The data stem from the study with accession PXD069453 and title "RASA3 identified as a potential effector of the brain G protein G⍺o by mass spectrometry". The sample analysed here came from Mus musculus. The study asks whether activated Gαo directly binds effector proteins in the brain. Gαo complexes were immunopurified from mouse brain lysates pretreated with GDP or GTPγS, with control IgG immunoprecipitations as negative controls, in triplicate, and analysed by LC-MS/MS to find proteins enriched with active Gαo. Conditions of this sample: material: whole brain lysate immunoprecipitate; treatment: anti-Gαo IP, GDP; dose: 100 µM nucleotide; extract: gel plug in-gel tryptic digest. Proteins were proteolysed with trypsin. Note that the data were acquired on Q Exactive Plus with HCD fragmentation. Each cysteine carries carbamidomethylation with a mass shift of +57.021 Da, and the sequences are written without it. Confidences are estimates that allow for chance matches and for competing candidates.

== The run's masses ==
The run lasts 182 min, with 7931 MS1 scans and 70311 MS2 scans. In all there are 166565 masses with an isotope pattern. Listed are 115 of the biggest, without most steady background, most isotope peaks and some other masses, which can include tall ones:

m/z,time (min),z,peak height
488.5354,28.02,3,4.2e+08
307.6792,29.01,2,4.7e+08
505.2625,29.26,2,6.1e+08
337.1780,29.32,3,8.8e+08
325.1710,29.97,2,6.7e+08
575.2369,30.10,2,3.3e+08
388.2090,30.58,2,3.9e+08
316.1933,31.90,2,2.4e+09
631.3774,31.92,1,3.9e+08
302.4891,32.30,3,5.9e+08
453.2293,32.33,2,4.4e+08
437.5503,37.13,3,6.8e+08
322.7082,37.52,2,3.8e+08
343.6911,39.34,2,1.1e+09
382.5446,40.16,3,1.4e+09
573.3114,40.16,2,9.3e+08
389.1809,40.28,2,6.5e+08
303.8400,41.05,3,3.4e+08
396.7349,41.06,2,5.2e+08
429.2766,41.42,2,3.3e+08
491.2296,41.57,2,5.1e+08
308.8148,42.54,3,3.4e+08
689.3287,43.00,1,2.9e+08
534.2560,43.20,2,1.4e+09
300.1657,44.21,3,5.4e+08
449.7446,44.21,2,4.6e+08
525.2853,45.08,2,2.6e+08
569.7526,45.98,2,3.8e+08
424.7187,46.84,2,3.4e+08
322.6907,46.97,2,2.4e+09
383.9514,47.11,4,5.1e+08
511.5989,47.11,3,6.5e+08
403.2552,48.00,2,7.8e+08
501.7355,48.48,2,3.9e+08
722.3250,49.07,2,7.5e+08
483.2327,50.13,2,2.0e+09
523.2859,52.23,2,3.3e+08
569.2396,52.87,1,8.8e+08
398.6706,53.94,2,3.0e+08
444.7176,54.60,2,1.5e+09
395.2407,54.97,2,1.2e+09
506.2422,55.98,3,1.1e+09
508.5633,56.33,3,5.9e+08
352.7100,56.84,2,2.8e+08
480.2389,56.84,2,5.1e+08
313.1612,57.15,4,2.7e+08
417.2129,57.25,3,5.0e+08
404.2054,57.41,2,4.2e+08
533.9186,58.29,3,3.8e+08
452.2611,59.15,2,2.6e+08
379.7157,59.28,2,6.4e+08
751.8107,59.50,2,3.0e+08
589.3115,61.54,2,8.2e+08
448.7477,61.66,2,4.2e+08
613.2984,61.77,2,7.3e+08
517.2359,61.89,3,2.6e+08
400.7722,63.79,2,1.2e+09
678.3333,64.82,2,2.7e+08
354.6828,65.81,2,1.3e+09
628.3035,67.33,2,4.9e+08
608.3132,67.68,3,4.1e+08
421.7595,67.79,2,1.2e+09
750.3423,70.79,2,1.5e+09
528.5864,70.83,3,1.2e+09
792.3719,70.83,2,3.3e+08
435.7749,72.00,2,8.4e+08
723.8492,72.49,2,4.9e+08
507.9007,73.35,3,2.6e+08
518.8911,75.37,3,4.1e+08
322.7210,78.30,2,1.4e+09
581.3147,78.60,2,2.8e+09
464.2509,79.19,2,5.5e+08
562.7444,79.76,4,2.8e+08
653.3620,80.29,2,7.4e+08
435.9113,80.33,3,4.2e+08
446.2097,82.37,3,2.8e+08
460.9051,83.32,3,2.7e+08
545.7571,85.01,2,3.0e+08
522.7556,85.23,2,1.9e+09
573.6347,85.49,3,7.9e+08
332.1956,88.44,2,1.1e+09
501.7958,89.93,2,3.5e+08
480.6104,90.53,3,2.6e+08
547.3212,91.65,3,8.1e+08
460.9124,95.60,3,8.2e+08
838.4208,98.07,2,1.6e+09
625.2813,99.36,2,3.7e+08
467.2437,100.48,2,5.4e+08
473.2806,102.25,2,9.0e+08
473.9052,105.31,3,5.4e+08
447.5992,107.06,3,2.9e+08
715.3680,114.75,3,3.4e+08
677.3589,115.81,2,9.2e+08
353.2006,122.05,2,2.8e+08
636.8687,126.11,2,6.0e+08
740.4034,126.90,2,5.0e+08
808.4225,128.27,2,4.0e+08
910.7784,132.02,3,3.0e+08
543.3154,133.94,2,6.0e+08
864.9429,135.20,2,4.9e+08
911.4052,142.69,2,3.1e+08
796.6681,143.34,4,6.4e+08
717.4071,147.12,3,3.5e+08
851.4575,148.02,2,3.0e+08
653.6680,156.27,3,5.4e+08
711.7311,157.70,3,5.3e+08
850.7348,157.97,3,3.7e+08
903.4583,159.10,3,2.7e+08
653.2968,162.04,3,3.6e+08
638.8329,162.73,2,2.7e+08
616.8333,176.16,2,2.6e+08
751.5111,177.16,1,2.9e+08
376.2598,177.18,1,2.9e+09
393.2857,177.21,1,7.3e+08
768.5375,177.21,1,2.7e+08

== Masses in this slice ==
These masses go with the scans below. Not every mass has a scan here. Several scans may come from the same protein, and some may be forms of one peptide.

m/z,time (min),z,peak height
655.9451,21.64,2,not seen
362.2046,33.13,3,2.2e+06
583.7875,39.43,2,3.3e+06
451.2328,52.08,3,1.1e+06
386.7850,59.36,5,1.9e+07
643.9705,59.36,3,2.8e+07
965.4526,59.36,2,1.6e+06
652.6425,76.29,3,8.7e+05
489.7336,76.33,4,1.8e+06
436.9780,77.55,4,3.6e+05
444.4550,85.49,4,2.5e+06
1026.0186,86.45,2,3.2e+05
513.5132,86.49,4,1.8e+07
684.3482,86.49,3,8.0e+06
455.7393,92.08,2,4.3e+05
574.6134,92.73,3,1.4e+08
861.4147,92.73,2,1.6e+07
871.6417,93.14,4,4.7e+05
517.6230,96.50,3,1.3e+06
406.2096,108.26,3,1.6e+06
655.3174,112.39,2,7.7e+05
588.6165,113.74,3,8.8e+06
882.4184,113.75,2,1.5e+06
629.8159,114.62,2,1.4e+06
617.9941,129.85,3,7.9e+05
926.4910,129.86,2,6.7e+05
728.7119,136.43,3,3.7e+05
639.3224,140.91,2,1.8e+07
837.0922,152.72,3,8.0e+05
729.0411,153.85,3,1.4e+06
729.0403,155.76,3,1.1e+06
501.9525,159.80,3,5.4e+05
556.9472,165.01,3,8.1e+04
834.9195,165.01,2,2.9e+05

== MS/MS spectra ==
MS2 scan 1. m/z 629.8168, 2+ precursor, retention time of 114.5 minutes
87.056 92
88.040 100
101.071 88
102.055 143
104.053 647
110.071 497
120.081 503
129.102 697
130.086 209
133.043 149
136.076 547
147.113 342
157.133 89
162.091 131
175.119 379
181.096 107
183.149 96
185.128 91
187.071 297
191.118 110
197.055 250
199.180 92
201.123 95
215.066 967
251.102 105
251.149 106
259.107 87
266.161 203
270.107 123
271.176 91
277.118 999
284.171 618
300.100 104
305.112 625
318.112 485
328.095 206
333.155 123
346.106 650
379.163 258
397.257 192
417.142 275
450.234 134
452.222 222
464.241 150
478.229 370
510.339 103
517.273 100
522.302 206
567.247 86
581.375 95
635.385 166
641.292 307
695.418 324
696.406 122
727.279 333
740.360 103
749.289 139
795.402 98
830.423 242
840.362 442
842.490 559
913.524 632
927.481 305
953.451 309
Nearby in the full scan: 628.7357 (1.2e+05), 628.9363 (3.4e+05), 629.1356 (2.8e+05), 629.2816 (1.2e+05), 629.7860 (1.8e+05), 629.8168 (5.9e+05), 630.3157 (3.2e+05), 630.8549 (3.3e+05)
Fragment annotation: y1 +K = 147.113, y2 +H = 284.171, y3 +I = 397.257, y4 +L = 510.339, y5 +A = 581.375, y6 +N = 695.418, y7 +F = 842.490, y8 +A = 913.524, b2 +(+42.01)-DG = 215.066, b3 +M = 346.106, b4 +A = 417.142, b7 +FNA = 749.289, y1-H2O = 129.102, y1-NH3 = 130.086, y2-H2O = 266.161, b2-H2O = 197.055, b3-H2O = 328.095, a2 = 187.071, a3 = 318.112, internal AL-CO = 157.133, internal AL = 185.128, internal IH = 251.149, internal AFN = 333.155, N immonium = 87.056, D immonium = 88.040, M immonium = 104.053, H immonium = 110.071, F immonium = 120.081
Ranking:
1. (+42.01)-DGMAFNALIHK (prob. 0.70)
From: Spectrin beta chain, non-erythrocytic 1 (Sptbn1, Q62261), if the peptide is right

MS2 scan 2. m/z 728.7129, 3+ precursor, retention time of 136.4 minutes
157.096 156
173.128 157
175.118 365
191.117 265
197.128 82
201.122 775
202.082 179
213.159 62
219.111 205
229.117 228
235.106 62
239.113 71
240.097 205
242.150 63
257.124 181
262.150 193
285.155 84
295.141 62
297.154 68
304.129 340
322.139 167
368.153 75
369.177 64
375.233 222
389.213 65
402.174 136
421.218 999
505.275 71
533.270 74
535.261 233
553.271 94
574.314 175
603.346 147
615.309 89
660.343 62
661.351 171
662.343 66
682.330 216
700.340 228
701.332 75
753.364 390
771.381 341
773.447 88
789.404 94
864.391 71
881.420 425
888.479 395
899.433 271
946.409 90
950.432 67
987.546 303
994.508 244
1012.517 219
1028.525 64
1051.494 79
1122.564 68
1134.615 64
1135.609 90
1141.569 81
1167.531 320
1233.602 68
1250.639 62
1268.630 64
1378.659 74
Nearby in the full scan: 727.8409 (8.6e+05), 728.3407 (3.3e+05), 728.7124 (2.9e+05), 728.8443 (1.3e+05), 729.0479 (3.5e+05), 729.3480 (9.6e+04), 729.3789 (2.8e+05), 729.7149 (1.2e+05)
Fragment annotation: y1 +R = 175.118, y4 +NTY = 553.271, y5 +F = 700.340, y6 +A = 771.381, y7 +Q = 899.433, y8 +L = 1012.517, y10 +QQ = 1268.630, b2 +FA = 219.111, b5 +NSL = 533.270, y3-H2O = 421.218, y4-H2O = 535.261, y5-H2O = 682.330, y6-H2O = 753.364, y7-H2O = 881.420, y8-H2O = 994.508, y9-H2O = 1122.564, b4-H2O = 402.174, b6-NH3 = 615.309, a2 = 191.117, a5 = 505.275, internal VG = 157.096, internal SL-CO = 173.128, internal SL = 201.122, internal NS = 202.082, internal LV = 213.159, internal QL = 242.150, internal QQ = 257.124, internal GVQ = 285.155
Ranking:
1. FANSLVGVQQQLQAFNTYR (prob. 0.99)
From: Spectrin beta chain, non-erythrocytic 1 (Sptbn1, Q62261)

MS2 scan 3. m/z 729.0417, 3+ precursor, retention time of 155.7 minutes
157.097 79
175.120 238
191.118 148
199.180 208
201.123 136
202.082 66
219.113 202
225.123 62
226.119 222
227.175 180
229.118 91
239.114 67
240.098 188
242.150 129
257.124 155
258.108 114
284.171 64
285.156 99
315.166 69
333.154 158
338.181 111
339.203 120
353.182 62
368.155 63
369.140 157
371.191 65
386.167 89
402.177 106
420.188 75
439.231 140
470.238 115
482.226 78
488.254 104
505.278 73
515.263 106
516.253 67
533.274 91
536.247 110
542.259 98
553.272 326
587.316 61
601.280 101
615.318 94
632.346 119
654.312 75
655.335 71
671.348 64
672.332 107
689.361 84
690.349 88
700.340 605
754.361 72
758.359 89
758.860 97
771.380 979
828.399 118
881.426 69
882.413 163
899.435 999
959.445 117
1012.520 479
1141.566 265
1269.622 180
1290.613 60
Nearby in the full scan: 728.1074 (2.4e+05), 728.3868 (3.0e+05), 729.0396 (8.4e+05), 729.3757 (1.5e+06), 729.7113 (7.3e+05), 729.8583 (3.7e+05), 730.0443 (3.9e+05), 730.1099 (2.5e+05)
Relative to scan 2, this peptide measures about 0.99 Da heavier. Shared peaks include that scan's b2, b5, y1, y4, y5, y6, y7 and y8. Moved by the same mass: that scan's y10 to 1269.622.
Fragment annotation: y1 +R = 175.120, y2 +Y = 338.181, y3 +T = 439.231, y4 +N = 553.272, y5 +F = 700.340, y6 +A = 771.380, y7 +Q = 899.435, y8 +L = 1012.520, y9 +Q(+0.98) = 1141.566, y10 +Q = 1269.622, b2 +FA = 219.113, b3 +N = 333.154, b4 +S = 420.188, b5 +L = 533.274, b6 +V = 632.346, b7 +G = 689.361, y4-NH3 = 536.247, y6-NH3 = 754.361, y7-H2O = 881.426, y7-NH3 = 882.413, y11-H2O++ = 690.349, b4-H2O = 402.177, b5-H2O = 515.263, b5-NH3 = 516.253, b6-NH3 = 615.318, b7-H2O = 671.348, b7-NH3 = 672.332, a2 = 191.118, a5 = 505.278, internal VG = 157.097, internal SL = 201.123, internal NS = 202.082, internal LQ = 242.150, internal QQ = 257.124, internal QQ(+0.98) = 258.108, internal GVQ = 285.156, internal NSL = 315.166, internal QQ(+0.98)L = 371.191, internal QQQ(+0.98) = 386.167
Ranking:
1. FANSLVGVQQQ(+0.98)LQAFNTYR (prob. 0.90)
2. FANSLVGVQQ(+0.98)QLQAFNTYR (prob. 0.05)
The fragments leave the site open.
From: Spectrin beta chain, non-erythrocytic 1 (Sptbn1, Q62261)

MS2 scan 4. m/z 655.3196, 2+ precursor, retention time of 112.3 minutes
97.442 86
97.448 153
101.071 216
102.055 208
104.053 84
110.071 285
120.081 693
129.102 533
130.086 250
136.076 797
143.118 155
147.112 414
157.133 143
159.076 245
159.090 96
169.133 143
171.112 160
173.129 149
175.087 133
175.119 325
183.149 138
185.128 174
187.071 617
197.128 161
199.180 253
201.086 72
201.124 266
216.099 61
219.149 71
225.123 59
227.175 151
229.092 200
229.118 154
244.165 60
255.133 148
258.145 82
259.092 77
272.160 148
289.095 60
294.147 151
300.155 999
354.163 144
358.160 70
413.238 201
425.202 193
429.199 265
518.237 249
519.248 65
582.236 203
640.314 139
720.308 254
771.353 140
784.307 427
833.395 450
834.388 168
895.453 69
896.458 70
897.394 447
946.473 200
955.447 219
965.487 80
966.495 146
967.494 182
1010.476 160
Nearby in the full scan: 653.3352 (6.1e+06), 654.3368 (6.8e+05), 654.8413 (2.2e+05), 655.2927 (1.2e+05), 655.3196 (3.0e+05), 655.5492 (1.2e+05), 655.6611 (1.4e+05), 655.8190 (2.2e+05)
Fragment annotation: y1 +K = 147.112, y2 +M(+15.99) = 294.147, y4 +CQ = 582.236, y5 +W(+15.99) = 784.307, y6 +L = 897.394, y7 +L = 1010.476, b2 +DA = 187.071, b3 +L = 300.155, b4 +L = 413.238, y1-H2O = 129.102, y1-NH3 = 130.086, y4-CH4SO = 518.237, y5-CH4SO = 720.308, y6-CH4SO = 833.395, y7-CH4SO = 946.473, a2 = 159.076, a3 = 272.160, Q immonium = 101.071, M immonium = 104.053, W immonium = 159.090
Ranking:
1. DALLLW(+15.99)CQM(+15.99)K (prob. 0.90)
From: Spectrin beta chain, non-erythrocytic 1 (Sptbn1, Q62261) (or a close relative)

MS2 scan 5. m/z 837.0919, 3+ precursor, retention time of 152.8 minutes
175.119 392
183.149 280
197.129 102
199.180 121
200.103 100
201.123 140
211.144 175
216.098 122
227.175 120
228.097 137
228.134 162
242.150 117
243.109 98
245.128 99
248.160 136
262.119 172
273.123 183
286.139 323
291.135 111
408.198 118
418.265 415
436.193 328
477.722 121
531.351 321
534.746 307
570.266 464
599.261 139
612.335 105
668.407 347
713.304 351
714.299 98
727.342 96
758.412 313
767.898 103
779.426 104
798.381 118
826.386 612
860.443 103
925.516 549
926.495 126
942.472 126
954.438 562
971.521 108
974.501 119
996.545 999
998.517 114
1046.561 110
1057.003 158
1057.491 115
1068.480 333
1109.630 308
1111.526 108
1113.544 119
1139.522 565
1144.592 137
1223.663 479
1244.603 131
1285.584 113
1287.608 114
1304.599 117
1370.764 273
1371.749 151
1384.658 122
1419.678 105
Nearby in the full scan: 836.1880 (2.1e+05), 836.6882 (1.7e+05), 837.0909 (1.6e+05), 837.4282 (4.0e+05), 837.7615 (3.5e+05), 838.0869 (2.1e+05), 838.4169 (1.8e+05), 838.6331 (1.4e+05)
Fragment annotation: y2 +TK = 248.160, y4 +GL = 418.265, y5 +L = 531.351, y6 +H = 668.407, y8 +EQ = 925.516, y9 +A = 996.545, y10 +L = 1109.630, y11 +N = 1223.663, y11++ = 612.335, y12 +F = 1370.764, b2 +(+26.02)-SN = 228.097, b4 +AH = 436.193, b5 +Y = 599.261, b6 +N = 713.304, b7 +L = 826.386, b8 +Q = 954.438, b8++ = 477.722, b9 +N = 1068.480, b9++ = 534.746, b10 +A = 1139.522, b10++ = 570.266, y4-NH3++ = 201.123, y7-NH3 = 779.426, a2 = 200.103, a4 = 408.198, a10 = 1111.526, internal NL = 228.134, internal LQ = 242.150, internal QN = 243.109, internal FN = 262.119
Ranking:
1. (+26.02)-SNAHYNLQNAFNLAEQHLGLTK (prob. 0.70)
From: Spectrin beta chain, non-erythrocytic 1 (Sptbn1, Q62261), if the peptide is right

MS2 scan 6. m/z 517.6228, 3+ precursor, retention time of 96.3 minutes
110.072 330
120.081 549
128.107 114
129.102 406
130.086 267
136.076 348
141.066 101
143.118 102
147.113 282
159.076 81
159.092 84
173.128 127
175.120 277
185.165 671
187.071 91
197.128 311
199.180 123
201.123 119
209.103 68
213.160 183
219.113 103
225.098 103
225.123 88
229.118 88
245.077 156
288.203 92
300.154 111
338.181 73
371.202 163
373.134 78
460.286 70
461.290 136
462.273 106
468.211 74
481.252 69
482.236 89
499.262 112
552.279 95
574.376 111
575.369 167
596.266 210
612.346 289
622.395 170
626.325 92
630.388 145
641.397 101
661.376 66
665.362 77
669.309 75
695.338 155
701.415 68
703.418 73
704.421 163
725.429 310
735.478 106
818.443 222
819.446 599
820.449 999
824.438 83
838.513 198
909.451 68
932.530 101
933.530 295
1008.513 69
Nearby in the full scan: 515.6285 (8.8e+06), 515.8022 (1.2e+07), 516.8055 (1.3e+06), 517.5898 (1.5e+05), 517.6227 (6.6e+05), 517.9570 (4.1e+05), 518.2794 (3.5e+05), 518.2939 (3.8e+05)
Fragment annotation: y1 +K = 147.113, y3 +HS = 371.202, y4 +Q = 499.262, y5 +L = 612.346, y6 +L = 725.429, y7 +L = 838.513, y1-H2O = 129.102, y1-NH3 = 130.086, y4-H2O = 481.252, y4-NH3 = 482.236, y8-H2O++ = 460.286, b2-NH3 = 225.123, b4-H2O = 468.211, b5-H2O = 596.266, b6-H2O = 695.338, internal DEQ = 373.134, H immonium = 110.072
Ranking:
1. QLDEQVLLLQHSK (prob. 0.99)
From: PALM2-AKAP2 fusion protein (Pakap, O54931)

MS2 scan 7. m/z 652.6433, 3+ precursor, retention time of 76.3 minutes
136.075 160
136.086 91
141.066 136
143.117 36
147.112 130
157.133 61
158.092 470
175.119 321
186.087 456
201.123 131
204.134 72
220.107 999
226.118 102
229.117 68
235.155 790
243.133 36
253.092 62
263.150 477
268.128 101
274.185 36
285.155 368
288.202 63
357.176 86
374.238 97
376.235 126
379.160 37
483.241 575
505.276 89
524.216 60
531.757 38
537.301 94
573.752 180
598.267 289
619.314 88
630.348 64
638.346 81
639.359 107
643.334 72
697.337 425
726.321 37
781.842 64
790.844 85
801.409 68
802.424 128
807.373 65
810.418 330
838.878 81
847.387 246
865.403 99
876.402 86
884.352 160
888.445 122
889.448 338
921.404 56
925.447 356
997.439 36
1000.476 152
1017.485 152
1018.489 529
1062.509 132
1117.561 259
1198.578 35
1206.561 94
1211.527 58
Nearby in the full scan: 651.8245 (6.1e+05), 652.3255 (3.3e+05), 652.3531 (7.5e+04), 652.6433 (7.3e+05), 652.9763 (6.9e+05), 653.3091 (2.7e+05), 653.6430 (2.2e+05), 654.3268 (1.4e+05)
Fragment annotation: y1 +R = 175.119, y4 +GNH = 483.241, y5 +D = 598.267, y6 +V = 697.337, y7 +I = 810.418, y8 +D = 925.447, y9 +H = 1062.509, y9++ = 531.757, y11 +GS = 1206.561, y13++ +NM = 726.321, y14++ +E = 790.844, y15++ +L = 847.387, b2 +(+26.02)-VH = 263.150, b3 +L = 376.235, b4 +E = 505.276, b5 +N = 619.314, b7 +MG = 807.373, b10++ +SHD = 573.752, y1-NH3 = 158.092, y14-H2O++ = 781.842, y15-NH3++ = 838.878, b8-H2O = 876.402, a2 = 235.155, internal DI-CO = 201.123, internal DI = 229.117, internal LE = 243.133, internal HD = 253.092, internal LEN = 357.176
Ranking:
1. (+26.02)-VHLENMGSHDIVDGNHR (prob. 0.85)
From: Spectrin beta chain, non-erythrocytic 1 (Sptbn1, Q62261) (or a close relative)

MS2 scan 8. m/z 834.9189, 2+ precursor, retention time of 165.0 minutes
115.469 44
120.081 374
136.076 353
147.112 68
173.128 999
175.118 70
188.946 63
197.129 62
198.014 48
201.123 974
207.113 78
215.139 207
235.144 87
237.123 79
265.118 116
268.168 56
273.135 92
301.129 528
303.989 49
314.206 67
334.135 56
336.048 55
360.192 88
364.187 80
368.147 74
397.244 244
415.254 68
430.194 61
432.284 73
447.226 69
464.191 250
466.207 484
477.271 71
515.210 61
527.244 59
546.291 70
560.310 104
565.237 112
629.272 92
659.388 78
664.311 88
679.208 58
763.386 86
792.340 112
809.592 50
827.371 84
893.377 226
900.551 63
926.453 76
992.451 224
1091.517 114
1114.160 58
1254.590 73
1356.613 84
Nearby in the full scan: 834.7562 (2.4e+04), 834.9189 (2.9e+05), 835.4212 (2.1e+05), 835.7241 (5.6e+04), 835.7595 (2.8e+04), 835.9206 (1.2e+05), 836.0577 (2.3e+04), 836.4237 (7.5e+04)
Fragment annotation: y3 +HYF = 466.207, y4 +Y = 629.272, y5 +Y = 792.340, y6 +T = 893.377, y7 +V = 992.451, y8 +V = 1091.517, y9 +Y = 1254.590, b2 +SI = 201.123, b3 +I = 314.206, b4 +T = 415.254, b4-H2O = 397.244, b5-H2O = 560.310, a2 = 173.128, internal IT-H2O = 197.129, internal IT = 215.139, internal TY-CO = 237.123, internal TY = 265.118, internal YH-CO = 273.135, internal YH = 301.129, internal TYV = 364.187, internal YYH = 464.191, internal ITYV = 477.271, internal TYYH = 565.237, F immonium = 120.081, Y immonium = 136.076
Ranking:
1. SIITYVVTYYHYF (prob. 0.99)
From: Spectrin beta chain, non-erythrocytic 1 (Sptbn1, Q62261)

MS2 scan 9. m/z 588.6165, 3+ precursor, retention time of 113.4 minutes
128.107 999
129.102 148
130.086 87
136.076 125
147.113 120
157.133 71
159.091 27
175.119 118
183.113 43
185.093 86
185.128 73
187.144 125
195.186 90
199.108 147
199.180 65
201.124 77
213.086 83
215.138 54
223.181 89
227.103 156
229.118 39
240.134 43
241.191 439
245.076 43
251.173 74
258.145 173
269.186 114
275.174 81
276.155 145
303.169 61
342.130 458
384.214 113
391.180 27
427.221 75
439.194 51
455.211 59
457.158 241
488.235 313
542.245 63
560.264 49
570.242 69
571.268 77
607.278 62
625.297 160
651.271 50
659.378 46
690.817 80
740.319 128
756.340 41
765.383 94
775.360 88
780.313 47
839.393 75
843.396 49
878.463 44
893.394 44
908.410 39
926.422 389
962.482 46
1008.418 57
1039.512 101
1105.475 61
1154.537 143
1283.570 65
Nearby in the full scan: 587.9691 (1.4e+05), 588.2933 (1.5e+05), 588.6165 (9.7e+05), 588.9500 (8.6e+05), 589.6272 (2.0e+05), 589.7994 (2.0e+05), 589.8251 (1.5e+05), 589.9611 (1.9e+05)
Fragment annotation: y1 +K = 147.113, y2 +E = 276.155, y3 +D = 391.180, y4 +P = 488.235, y5 +H = 625.297, y6 +D = 740.319, y7 +V = 839.393, y8 +S = 926.422, y9 +I = 1039.512, y10 +D = 1154.537, y11 +E = 1283.570, y12++ +P = 690.817, b2 +(+42.01)-LL = 269.186, b3 +D = 384.214, y1-H2O = 129.102, y1-NH3 = 130.086, y2-H2O = 258.145, y5-H2O = 607.278, y8-H2O = 908.410, b2-H2O = 251.173, a1 = 128.107, a2 = 241.191, internal IS-H2O = 183.113, internal DP-CO = 185.093, internal PE-CO = 199.108, internal IS = 201.124, internal DP = 213.086, internal PE = 227.103, internal LD = 229.118, internal ED = 245.076, internal DPE = 342.130, internal SVDH = 439.194, internal LDPE = 455.211, internal DPED = 457.158, internal PEDIS = 542.245
Ranking:
1. (+42.01)-LLDPEDISVDHPDEK (prob. 0.85)
From: Spectrin beta chain, non-erythrocytic 1 (Sptbn1, Q62261)

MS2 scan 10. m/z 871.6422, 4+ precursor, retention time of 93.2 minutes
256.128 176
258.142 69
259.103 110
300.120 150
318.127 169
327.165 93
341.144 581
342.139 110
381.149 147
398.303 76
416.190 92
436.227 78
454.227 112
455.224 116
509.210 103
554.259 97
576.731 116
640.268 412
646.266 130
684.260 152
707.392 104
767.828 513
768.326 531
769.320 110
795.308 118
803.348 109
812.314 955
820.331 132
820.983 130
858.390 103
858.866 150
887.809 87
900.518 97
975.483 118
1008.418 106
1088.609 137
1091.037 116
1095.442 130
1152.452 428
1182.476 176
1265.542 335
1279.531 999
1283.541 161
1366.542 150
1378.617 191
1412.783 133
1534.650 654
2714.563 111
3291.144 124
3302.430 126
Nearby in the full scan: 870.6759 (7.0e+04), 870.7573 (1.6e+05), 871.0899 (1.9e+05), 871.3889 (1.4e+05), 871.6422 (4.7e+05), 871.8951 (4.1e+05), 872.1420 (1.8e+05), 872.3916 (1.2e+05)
Fragment annotation: y4 = 509.210, y5 +H = 646.266, y7 +SS = 820.331, y9 +ST = 1008.418, y10 +S = 1095.442, y11 +S = 1182.476, y12 +P = 1279.531, y12++ = 640.268, y13 +S = 1366.542, y15 +PA = 1534.650, y15++ = 767.828, y16++ +A = 803.348, b4 = 381.149, b7 +STD = 684.260, b8 +Q = 812.314, b11 +PQD = 1152.452, b11++ = 576.731, b12 +L = 1265.542, b13 +L = 1378.617, y17-NH3++ = 858.866, internal PAS = 256.128, internal GNS = 259.103, internal APAS = 327.165, internal DQP = 341.144, internal PQDL = 454.227, y15++ isotope = 768.326
Ranking:
1. AN(+0.98)GHSTDQPQDLLGNSLQAPASPSSSTSSHCSSR with an M+1 precursor (prob. 0.90)
From: PALM2-AKAP2 fusion protein (Pakap, O54931)

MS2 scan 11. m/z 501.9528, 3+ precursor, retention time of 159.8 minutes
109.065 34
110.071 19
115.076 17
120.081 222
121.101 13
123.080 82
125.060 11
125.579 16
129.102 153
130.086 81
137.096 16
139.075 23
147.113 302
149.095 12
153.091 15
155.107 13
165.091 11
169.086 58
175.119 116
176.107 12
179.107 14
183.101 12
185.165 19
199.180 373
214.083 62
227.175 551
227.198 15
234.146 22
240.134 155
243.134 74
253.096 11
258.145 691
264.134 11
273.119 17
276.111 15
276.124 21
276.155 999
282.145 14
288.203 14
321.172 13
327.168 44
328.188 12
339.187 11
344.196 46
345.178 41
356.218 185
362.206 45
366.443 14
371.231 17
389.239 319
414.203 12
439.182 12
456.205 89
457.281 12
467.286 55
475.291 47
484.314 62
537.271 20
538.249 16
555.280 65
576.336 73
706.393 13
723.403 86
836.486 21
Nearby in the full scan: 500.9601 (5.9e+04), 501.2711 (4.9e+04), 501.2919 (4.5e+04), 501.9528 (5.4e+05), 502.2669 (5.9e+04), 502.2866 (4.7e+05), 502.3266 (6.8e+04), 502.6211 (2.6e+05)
Fragment annotation: y1 +K = 147.113, y2 +S = 234.146, y3 +Q = 362.206, y4 +I = 475.291, y5 +T = 576.336, y6 +F = 723.403, y7 +L = 836.486, b2 +(+42.01)-GN = 214.083, b3 +L = 327.168, b4 +E = 456.205, b5 +V = 555.280, y1-H2O = 129.102, y1-NH3 = 130.086, y3-H2O = 344.196, y3-NH3 = 345.178, y4-H2O = 457.281, b4-NH3 = 439.182, b5-H2O = 537.271, b5-NH3 = 538.249, F immonium = 120.081
Ranking:
1. (+42.01)-GNLEVLLFTIQSK (prob. 0.80)
From: Spectrin beta chain, non-erythrocytic 1 (Sptbn1, Q62261), if the peptide is right

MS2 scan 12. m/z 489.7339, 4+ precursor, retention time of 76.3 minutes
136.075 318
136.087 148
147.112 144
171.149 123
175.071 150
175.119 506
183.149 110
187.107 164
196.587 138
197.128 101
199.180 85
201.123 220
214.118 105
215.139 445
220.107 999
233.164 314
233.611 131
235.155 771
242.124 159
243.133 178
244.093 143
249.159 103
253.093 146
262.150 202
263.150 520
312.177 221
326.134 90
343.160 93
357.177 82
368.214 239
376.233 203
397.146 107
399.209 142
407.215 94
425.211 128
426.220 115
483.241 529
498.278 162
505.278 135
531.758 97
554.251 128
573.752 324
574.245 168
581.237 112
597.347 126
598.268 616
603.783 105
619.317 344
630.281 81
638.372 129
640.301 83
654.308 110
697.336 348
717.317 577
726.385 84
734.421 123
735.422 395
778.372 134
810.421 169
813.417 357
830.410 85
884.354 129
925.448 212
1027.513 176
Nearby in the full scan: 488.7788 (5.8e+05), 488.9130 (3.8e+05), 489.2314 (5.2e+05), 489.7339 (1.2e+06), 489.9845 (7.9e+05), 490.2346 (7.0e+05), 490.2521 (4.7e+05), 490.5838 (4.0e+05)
The same neutral mass as scan 7, in a different charge state and at about the same time. Recurring here: scan 7's b10++, y1, y4, y5, y6, y7, y8 and y9++.
Fragment annotation: y1 +R = 175.119, y2 +H = 312.177, y3 +N = 426.220, y4 +G = 483.241, y4++ = 242.124, y5 +D = 598.268, y6 +V = 697.336, y7 +I = 810.421, y8 +D = 925.448, y9++ +H = 531.758, y11++ +GS = 603.783, b2 +(+26.02)-VH = 263.150, b3 +L = 376.233, b4 +E = 505.278, b5 +N = 619.317, b10++ = 573.752, y4-NH3++ = 233.611, y5-NH3 = 581.237, y13-H2O++ = 717.317, a2 = 235.155, internal LE-CO = 215.139, internal LE = 243.133, internal EN = 244.093, internal HD = 253.093, internal LEN = 357.177, internal GSHD = 397.146
Ranking:
1. (+26.02)-VHLENMGSHDIVDGNHR (prob. 0.85)
From: Spectrin beta chain, non-erythrocytic 1 (Sptbn1, Q62261) (or a close relative)

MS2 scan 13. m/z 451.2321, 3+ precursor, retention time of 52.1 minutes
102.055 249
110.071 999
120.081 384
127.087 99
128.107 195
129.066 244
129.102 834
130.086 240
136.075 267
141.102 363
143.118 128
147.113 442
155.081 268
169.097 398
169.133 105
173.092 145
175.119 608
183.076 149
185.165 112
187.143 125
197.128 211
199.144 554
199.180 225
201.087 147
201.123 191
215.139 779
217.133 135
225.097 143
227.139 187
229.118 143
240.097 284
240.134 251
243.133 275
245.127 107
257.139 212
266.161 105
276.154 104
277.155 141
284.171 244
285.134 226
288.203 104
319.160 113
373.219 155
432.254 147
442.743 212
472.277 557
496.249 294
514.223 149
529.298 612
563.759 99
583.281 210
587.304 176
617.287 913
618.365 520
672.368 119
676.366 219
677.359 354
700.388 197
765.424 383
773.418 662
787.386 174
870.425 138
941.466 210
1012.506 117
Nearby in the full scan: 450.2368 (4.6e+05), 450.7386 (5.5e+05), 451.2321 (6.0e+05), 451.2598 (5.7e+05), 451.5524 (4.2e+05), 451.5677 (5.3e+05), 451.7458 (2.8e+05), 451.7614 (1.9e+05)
Fragment annotation: y1 +K = 147.113, y2 +H = 284.171, y4 +PD = 496.249, y5 +S = 583.281, y8 +SSL = 870.425, y9 +A = 941.466, y10 +A = 1012.506, b2 +LE = 243.133, y1-H2O = 129.102, y1-NH3 = 130.086, y2-H2O = 266.161, a2 = 215.139, internal PAA = 240.134, E immonium = 102.055, H immonium = 110.071
Ranking:
1. LEPAASSLSPDHK (prob. 0.99)
From: PALM2-AKAP2 fusion protein (Pakap, O54931)

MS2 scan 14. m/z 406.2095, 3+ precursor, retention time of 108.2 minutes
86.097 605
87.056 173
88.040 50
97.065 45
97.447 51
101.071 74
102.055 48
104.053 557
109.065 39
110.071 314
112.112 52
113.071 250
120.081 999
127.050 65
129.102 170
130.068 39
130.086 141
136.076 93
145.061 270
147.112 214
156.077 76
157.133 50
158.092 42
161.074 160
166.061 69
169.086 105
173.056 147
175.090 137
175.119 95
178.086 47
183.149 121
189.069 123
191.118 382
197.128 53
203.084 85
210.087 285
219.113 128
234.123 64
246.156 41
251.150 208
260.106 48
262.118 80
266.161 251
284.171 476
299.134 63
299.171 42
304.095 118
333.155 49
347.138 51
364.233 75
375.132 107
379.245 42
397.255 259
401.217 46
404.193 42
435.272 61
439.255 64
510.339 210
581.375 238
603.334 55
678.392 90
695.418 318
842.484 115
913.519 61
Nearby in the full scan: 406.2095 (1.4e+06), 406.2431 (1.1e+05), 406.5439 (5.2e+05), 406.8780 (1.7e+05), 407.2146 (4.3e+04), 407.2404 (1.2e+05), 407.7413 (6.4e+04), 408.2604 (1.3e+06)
Fragment annotation: y1 +K = 147.112, y2 +H = 284.171, y3 +I = 397.255, y4 +L = 510.339, y5 +A = 581.375, y6 +N = 695.418, y7 +F = 842.484, y8 +A = 913.519, b2 +DG = 173.056, b3 +M = 304.095, b4 +A = 375.132, y1-H2O = 129.102, y1-NH3 = 130.086, y2-H2O = 266.161, y3-H2O = 379.245, y6-NH3 = 678.392, a1 = 88.040, a2 = 145.061, a4 = 347.138, internal GM-CO = 161.074, internal MA-CO = 175.090, internal GM = 189.069, internal AF-CO = 191.118, internal MA = 203.084, internal AF = 219.113, internal FN-CO = 234.123, internal IH = 251.150, internal GMA = 260.106, internal FN = 262.118, internal NAL = 299.171, internal AFN = 333.155, internal LIH = 364.233, internal AFNA = 404.193, internal ALIH = 435.272, L/I immonium = 86.097, N immonium = 87.056, M immonium = 104.053, H immonium = 110.071, F immonium = 120.081
Ranking:
1. DGMAFNALIHK (prob. 0.99)
From: Spectrin beta chain, non-erythrocytic 1 (Sptbn1, Q62261)

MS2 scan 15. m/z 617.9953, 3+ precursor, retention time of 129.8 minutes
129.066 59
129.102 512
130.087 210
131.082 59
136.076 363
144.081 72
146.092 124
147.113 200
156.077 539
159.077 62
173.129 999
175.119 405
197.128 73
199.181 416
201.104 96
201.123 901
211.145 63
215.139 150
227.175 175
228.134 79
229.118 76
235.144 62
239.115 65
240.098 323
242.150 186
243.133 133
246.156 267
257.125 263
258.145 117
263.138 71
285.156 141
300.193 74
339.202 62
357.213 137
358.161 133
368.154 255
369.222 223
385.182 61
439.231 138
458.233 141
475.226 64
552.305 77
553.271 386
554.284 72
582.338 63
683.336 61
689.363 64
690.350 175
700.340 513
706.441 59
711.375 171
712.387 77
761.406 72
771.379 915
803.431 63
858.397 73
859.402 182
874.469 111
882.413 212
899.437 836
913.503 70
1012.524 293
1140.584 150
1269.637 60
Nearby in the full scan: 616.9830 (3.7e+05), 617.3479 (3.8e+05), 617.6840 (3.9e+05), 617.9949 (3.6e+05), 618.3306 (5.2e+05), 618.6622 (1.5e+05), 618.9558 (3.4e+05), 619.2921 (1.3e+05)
Relative to scan 2, this peptide measures about 332.15 Da lighter. Shared peaks include scan 2's y1, y4, y5, y6, y7 and y8. Shifted by that mass: that scan's b5 to 201.123 (b2 here).
Fragment annotation: y1 +R = 175.119, y3 +TY = 439.231, y4 +N = 553.271, y5 +F = 700.340, y6 +A = 771.379, y7 +Q = 899.437, y8 +L = 1012.524, y9 +Q = 1140.584, b2 +SL = 201.123, b3 +V = 300.193, b4 +G = 357.213, b7 +VQQ = 712.387, y7-NH3 = 882.413, y11-NH3++ = 690.350, y15-NH3++ = 874.469, b4-H2O = 339.202, a2 = 173.129, internal VQ = 228.134, internal QL = 242.150, internal QQ = 257.125, internal GVQ = 285.156, internal QQQ = 385.182, Y immonium = 136.076
Ranking:
1. SLVGVQQQLQAFNTYR (prob. 0.99)
From: Spectrin beta chain, non-erythrocytic 1 (Sptbn1, Q62261)

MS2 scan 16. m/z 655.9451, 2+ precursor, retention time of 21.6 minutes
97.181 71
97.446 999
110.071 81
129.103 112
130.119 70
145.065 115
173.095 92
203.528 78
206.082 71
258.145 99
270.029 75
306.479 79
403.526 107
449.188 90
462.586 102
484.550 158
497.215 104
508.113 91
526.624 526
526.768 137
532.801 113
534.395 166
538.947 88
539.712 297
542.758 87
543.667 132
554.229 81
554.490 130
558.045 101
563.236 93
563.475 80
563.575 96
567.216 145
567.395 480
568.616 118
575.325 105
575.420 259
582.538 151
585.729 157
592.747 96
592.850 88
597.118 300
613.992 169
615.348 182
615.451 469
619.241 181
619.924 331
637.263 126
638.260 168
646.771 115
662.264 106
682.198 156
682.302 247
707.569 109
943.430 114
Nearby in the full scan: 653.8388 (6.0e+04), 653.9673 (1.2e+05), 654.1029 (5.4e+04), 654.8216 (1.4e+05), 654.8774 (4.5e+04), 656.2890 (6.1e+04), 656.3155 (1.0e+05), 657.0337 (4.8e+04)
Fragment annotation: no assignments
Ranking: none found

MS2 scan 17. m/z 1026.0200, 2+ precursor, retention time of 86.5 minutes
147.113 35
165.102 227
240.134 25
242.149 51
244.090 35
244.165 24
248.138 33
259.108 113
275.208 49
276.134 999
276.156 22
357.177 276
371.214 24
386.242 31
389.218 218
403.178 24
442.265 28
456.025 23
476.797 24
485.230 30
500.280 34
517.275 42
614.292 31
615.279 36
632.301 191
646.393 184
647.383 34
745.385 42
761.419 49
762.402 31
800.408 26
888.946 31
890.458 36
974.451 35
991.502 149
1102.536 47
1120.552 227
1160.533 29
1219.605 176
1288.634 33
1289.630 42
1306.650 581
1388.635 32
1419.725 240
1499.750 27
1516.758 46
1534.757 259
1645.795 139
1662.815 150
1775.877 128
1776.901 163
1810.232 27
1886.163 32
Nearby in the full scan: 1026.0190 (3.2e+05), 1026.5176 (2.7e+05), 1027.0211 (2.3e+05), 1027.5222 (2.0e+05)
Fragment annotation: y1 +K = 147.113, y2 +K = 275.208, y5 +NKE = 646.393, y6 +D = 761.419, y7 +E = 890.458, y8 +T = 991.502, y9 +E = 1120.552, y10 +V = 1219.605, y11 +S = 1306.650, y12 +I = 1419.725, y13 +D = 1534.757, y14 +Q = 1662.815, y15 +I = 1775.877, b2 +FQ = 276.134, b3 +I = 389.218, b4 +Q = 517.275, b5 +D = 632.301, b6 +I = 745.385, y3-H2O = 386.242, y9-H2O = 1102.536, y11-H2O = 1288.634, y11-NH3 = 1289.630, y13-H2O = 1516.758, y14-NH3 = 1645.795, b2-NH3 = 259.108, b3-H2O = 371.214, b5-H2O = 614.292, b5-NH3 = 615.279, b12-NH3 = 1388.635, a2 = 248.138, internal QI = 242.149, internal QD = 244.090, internal IQD = 357.177, internal NKEK = 500.280
Ranking:
1. FQIQDISVETEDNKEKK (prob. 0.99)
From: Spectrin beta chain, non-erythrocytic 1 (Sptbn1, Q62261)

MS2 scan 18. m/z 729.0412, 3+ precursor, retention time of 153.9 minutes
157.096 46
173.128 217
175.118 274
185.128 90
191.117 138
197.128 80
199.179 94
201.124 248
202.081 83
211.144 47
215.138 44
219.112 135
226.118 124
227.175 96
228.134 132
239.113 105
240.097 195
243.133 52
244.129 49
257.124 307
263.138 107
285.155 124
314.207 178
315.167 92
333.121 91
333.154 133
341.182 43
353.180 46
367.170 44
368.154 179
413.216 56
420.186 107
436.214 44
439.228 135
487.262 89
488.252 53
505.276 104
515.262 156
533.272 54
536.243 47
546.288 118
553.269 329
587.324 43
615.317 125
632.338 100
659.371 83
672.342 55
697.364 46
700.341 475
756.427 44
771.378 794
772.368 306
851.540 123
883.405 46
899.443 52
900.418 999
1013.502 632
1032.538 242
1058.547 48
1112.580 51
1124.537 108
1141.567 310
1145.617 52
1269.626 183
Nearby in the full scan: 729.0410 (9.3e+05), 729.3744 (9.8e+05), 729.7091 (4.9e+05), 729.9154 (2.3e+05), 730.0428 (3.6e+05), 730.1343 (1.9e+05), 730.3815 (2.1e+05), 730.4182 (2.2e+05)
Same precursor as scan 3, but 2 min earlier. A modification may sit on another residue here, which would move the fragments between the two sites. Shared peaks include that scan's b6, y1, y3, y4, y5, y6, y9 and y10.
Fragment annotation: y1 +R = 175.118, y3 +TY = 439.228, y4 +N = 553.269, y5 +F = 700.341, y6 +A = 771.378, y7 +Q(+0.98) = 900.418, y8 +L = 1013.502, y9 +Q = 1141.567, y10 +Q = 1269.626, b2 +FA = 219.112, b3 +N = 333.154, b4 +S = 420.186, b5 +L = 533.272, b6 +V = 632.338, y4-NH3 = 536.243, y7-NH3 = 883.405, y9-NH3 = 1124.537, b5-H2O = 515.262, b6-NH3 = 615.317, b7-NH3 = 672.342, a2 = 191.117, a5 = 505.276, internal VG = 157.096, internal SL-CO = 173.128, internal SL = 201.124, internal NS = 202.081, internal LQ(+0.98)-CO = 215.138, internal VQ = 228.134, internal LQ(+0.98) = 243.133, internal QQ = 257.124, internal GVQ = 285.155, internal NSL = 315.167, internal GVQQ = 413.216
Ranking:
1. FANSLVGVQQQLQ(+0.98)AFNTYR (prob. 0.98)
From: Spectrin beta chain, non-erythrocytic 1 (Sptbn1, Q62261)

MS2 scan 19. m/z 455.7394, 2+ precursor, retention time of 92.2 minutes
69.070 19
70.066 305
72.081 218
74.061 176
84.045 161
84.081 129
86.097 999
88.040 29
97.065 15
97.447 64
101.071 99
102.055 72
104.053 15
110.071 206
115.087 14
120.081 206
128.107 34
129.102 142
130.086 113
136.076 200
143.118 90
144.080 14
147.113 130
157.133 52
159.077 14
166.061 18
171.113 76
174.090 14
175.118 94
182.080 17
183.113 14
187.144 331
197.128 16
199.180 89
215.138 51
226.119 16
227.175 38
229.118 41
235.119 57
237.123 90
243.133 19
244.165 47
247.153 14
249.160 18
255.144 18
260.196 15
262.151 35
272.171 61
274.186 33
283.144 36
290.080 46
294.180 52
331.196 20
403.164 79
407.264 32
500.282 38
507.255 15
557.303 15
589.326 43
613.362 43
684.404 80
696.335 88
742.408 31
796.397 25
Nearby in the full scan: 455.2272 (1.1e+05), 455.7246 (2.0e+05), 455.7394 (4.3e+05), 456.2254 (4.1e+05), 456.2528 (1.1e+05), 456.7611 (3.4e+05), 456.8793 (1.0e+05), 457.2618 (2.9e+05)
Fragment annotation: y1 +K = 147.113, y2 +F = 294.180, y3 +I = 407.264, y5 +CE = 696.335, b2 +TL = 215.138, y1-H2O = 129.102, y1-NH3 = 130.086, b2-H2O = 197.128, a1 = 74.061, a2 = 187.144, internal EI = 243.133, internal CE = 290.080, internal LCE = 403.164, E-H2O immonium = 84.045, K-NH3 immonium = 84.081, L/I immonium = 86.097, E immonium = 102.055, F immonium = 120.081
Ranking:
1. TLCEIFK (prob. 0.95)
From: Nitric oxide synthase 1 (Nos1, Q9Z0J4)

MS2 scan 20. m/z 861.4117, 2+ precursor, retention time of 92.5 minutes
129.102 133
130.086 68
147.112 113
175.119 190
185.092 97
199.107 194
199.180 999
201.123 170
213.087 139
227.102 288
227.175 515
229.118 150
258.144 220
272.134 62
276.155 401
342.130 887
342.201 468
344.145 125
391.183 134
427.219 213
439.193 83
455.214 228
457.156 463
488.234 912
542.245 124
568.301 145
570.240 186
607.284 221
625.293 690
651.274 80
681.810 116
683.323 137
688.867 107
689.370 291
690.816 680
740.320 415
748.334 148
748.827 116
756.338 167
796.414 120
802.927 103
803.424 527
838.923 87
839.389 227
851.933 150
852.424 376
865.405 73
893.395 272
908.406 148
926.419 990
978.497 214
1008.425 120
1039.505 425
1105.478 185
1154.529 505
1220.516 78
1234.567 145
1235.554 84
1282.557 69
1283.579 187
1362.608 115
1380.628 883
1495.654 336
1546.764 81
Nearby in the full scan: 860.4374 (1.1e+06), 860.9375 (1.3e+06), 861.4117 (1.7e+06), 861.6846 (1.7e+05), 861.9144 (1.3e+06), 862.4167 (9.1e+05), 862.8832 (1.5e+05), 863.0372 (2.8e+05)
Against scan 9, this peptide measures about 42.02 Da lighter. Recurring here: that scan's y5, y6, y7, y8, y9, y10, y11 and y12++. Moved by the same mass: that scan's b3 to 342.201.
Fragment annotation: y1 +K = 147.112, y2 +E = 276.155, y3 +D = 391.183, y4 +P = 488.234, y5 +H = 625.293, y6 +D = 740.320, y7 +V = 839.389, y8 +S = 926.419, y9 +I = 1039.505, y10 +D = 1154.529, y11 +E = 1283.579, y12 +P = 1380.628, y12++ = 690.816, y13 +D = 1495.654, y13++ = 748.334, b2 +LL = 227.175, b3 +D = 342.201, b5 +PE = 568.301, b6 +D = 683.323, b7 +I = 796.414, y1-H2O = 129.102, y1-NH3 = 130.086, y2-H2O = 258.144, y5-H2O = 607.284, y8-H2O = 908.406, y12-H2O = 1362.608, y12-H2O++ = 681.810, a2 = 199.180, internal DP-CO = 185.092, internal PE-CO = 199.107, internal IS = 201.123, internal DP = 213.087, internal PE = 227.102, internal LD = 229.118, internal DPE = 342.130, internal SVDH = 439.193, internal LDPE = 455.214, internal DPED = 457.156, internal PEDIS = 542.245
Ranking:
1. LLDPEDISVDHPDEK (prob. 0.99)
From: Spectrin beta chain, non-erythrocytic 1 (Sptbn1, Q62261)

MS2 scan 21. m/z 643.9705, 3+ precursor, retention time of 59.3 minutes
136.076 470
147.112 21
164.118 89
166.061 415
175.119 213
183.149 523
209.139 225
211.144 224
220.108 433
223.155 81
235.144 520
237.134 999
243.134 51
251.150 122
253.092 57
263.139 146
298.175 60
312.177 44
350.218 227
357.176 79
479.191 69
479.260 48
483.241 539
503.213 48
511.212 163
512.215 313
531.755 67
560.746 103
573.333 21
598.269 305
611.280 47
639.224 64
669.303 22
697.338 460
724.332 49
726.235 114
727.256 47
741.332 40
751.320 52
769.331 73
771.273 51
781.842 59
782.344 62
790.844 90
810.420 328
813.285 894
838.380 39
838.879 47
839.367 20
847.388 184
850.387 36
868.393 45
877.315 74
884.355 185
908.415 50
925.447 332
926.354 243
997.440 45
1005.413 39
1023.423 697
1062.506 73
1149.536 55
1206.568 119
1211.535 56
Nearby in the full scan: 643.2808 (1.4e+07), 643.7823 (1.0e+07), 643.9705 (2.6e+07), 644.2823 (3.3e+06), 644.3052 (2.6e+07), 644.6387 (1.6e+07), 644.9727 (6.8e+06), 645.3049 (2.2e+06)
Relative to scan 12, this peptide measures about 26.02 Da lighter. Recurring here: that scan's y1, y2, y4, y5, y6, y7, y8 and y9++. Shifted by that mass, divided by the ion's charge: scan 12's b2 to 237.134, b3 to 350.218, b4 to 479.260, b10++ to 560.746.
Fragment annotation: y1 +R = 175.119, y2 +H = 312.177, y4 +GN = 483.241, y5 +D = 598.269, y6 +V = 697.338, y7 +I = 810.420, y8 +D = 925.447, y9 +H = 1062.506, y9++ = 531.755, y10 +S = 1149.536, y11 +G = 1206.568, y12++ +M = 669.303, y14++ +EN = 790.844, y15++ +L = 847.388, b2 +VH = 237.134, b3 +L = 350.218, b4 +E = 479.260, b8 = 868.393, b10++ +HD = 560.746, y8-NH3 = 908.415, y14-H2O++ = 781.842, y15-H2O++ = 838.380, y15-NH3++ = 838.879, b8-H2O = 850.387, a2 = 209.139, internal HL-CO = 223.155, internal LE = 243.134, internal HL = 251.150, internal HD = 253.092, internal LEN = 357.176, y14-H2O++ isotope = 782.344
Ranking:
1. VHLENMGSHDIVDGNHR (prob. 0.99)
From: Spectrin beta chain, non-erythrocytic 1 (Sptbn1, Q62261) (or a close relative)

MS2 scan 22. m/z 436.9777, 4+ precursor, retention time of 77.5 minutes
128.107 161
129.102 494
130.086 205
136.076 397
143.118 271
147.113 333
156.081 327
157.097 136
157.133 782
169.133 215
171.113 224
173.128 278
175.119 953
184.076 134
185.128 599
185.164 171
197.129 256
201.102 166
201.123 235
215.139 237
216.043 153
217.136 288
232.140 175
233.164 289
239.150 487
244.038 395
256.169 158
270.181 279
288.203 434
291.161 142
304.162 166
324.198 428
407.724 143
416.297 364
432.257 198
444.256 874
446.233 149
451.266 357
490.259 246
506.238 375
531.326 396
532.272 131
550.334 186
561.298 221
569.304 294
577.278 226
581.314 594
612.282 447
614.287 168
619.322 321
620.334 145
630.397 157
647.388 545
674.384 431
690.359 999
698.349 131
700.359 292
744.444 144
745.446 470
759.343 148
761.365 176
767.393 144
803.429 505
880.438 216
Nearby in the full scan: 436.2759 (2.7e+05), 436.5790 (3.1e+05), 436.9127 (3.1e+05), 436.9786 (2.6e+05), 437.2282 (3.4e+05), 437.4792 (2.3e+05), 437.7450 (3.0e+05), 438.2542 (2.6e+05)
Fragment annotation: y1 +R = 175.119, y2 +E = 304.162, y3 +K = 432.257, y4 +E = 561.298, y5 +L = 674.384, y6 +E = 803.429, b5 = 569.304, b6 +E = 698.349, b2-NH3 = 239.150
Ranking:
1. VRPSEEMIELEKER (prob. 0.99)
From: PALM2-AKAP2 fusion protein (Pakap, O54931)

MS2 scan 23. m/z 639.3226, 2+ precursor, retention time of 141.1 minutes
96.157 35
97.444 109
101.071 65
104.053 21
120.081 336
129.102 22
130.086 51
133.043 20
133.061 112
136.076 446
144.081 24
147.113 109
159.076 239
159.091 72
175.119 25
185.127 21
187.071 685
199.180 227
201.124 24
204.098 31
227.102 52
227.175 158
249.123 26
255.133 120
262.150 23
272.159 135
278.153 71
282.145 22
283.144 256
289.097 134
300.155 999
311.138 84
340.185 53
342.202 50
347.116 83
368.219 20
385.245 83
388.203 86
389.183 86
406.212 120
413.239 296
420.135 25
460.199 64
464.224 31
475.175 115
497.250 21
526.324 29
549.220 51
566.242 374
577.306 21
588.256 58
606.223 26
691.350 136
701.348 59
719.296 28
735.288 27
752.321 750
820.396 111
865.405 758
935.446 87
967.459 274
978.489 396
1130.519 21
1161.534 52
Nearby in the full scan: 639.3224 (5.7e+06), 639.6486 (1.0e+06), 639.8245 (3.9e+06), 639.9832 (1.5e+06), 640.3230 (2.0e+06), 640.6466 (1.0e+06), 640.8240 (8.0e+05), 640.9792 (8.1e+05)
Against scan 4, this peptide measures about 31.99 Da lighter. Recurring here: that scan's b2, b3, b4 and y1. Moved by the same mass: scan 4's y5 to 752.321, y6 to 865.405, y7 to 978.489.
Fragment annotation: y1 +K = 147.113, y2 +M = 278.153, y3 +Q = 406.212, y4 +C = 566.242, y5 +W = 752.321, y6 +L = 865.405, y7 +L = 978.489, b2 +DA = 187.071, b3 +L = 300.155, b4 +L = 413.239, b5 +L = 526.324, y1-H2O = 129.102, y1-NH3 = 130.086, y3-H2O = 388.203, y3-NH3 = 389.183, y4-NH3 = 549.220, y5-NH3 = 735.288, b3-H2O = 282.145, a2 = 159.076, a3 = 272.159, a4 = 385.245, internal AL = 185.127, internal LL-CO = 199.180, internal LL = 227.175, internal CQ = 289.097, internal WC = 347.116, internal CQM = 420.135, internal LWC = 460.199, internal WCQ = 475.175, internal LWCQ = 588.256, Q immonium = 101.071, M immonium = 104.053, C(cam) immonium = 133.043, W immonium = 159.091
Ranking:
1. DALLLWCQMK (prob. 0.99)
From: Spectrin beta chain, non-erythrocytic 1 (Sptbn1, Q62261) (or a close relative)

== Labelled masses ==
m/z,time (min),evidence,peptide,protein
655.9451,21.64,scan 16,no label,-
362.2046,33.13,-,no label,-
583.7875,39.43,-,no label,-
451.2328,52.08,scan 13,LEPAASSLSPDHK,Pakap
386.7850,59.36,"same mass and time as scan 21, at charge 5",VHLENMGSHDIVDGNHR,Sptbn1 (or a close relative)
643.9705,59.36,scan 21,VHLENMGSHDIVDGNHR,Sptbn1 (or a close relative)
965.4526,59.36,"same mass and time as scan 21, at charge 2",VHLENMGSHDIVDGNHR,Sptbn1 (or a close relative)
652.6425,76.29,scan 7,(+26.02)-VHLENMGSHDIVDGNHR,Sptbn1 (or a close relative)
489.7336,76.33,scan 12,(+26.02)-VHLENMGSHDIVDGNHR,Sptbn1 (or a close relative)
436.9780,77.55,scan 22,VRPSEEMIELEKER,Pakap
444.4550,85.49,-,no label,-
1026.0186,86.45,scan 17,FQIQDISVETEDNKEKK,Sptbn1
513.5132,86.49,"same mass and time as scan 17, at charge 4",FQIQDISVETEDNKEKK,Sptbn1
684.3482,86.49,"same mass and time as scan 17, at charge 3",FQIQDISVETEDNKEKK,Sptbn1
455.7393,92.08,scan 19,TLCEIFK,Nos1
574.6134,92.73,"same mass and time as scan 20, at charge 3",LLDPEDISVDHPDEK,Sptbn1
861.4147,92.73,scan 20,LLDPEDISVDHPDEK,Sptbn1
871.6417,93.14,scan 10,AN(+0.98)GHSTDQPQDLLGNSLQAPASPSSSTSSHCSSR with an M+1 precursor,Pakap
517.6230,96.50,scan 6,QLDEQVLLLQHSK,Pakap
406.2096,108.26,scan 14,DGMAFNALIHK,Sptbn1
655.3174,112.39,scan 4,DALLLW(+15.99)CQM(+15.99)K,Sptbn1 (or a close relative)
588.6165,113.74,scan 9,(+42.01)-LLDPEDISVDHPDEK,Sptbn1
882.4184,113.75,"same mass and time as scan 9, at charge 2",(+42.01)-LLDPEDISVDHPDEK,Sptbn1
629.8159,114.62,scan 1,(+42.01)-DGMAFNALIHK (uncertain),"Sptbn1, if the peptide is right"
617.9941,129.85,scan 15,SLVGVQQQLQAFNTYR,Sptbn1
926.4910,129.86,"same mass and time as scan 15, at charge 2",SLVGVQQQLQAFNTYR,Sptbn1
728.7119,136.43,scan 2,FANSLVGVQQQLQAFNTYR,Sptbn1
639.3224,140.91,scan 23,DALLLWCQMK,Sptbn1 (or a close relative)
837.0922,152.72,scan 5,(+26.02)-SNAHYNLQNAFNLAEQHLGLTK (uncertain),"Sptbn1, if the peptide is right"
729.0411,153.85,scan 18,FANSLVGVQQQLQ(+0.98)AFNTYR,Sptbn1
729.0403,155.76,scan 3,FANSLVGVQQQ(+0.98)LQAFNTYR (site uncertain),Sptbn1
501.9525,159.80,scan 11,(+42.01)-GNLEVLLFTIQSK (uncertain),"Sptbn1, if the peptide is right"
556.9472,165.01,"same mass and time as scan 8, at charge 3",SIITYVVTYYHYF,Sptbn1
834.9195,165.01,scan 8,SIITYVVTYYHYF,Sptbn1

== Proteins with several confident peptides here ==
- Scans 2, 3, 4, 7, 8, 9, 12, 14, 15, 17, 18, 20, 21 and 23: 8 peptides of Spectrin beta chain, non-erythrocytic 1 (Sptbn1, Q62261). These scans cover residues 128-144, 157-173, 177-186, 204-214, 250-277 and 330-348 of its 2363 residues. 2 of the peptides could also come from a close relative. Scans 1, 5 and 11 may belong here too.
- Scans 6, 10, 13 and 22: 4 peptides of PALM2-AKAP2 fusion protein (Pakap, O54931). These scans cover residues 30-42, 183-195, 327-360 and 405-418 of its 1089 residues.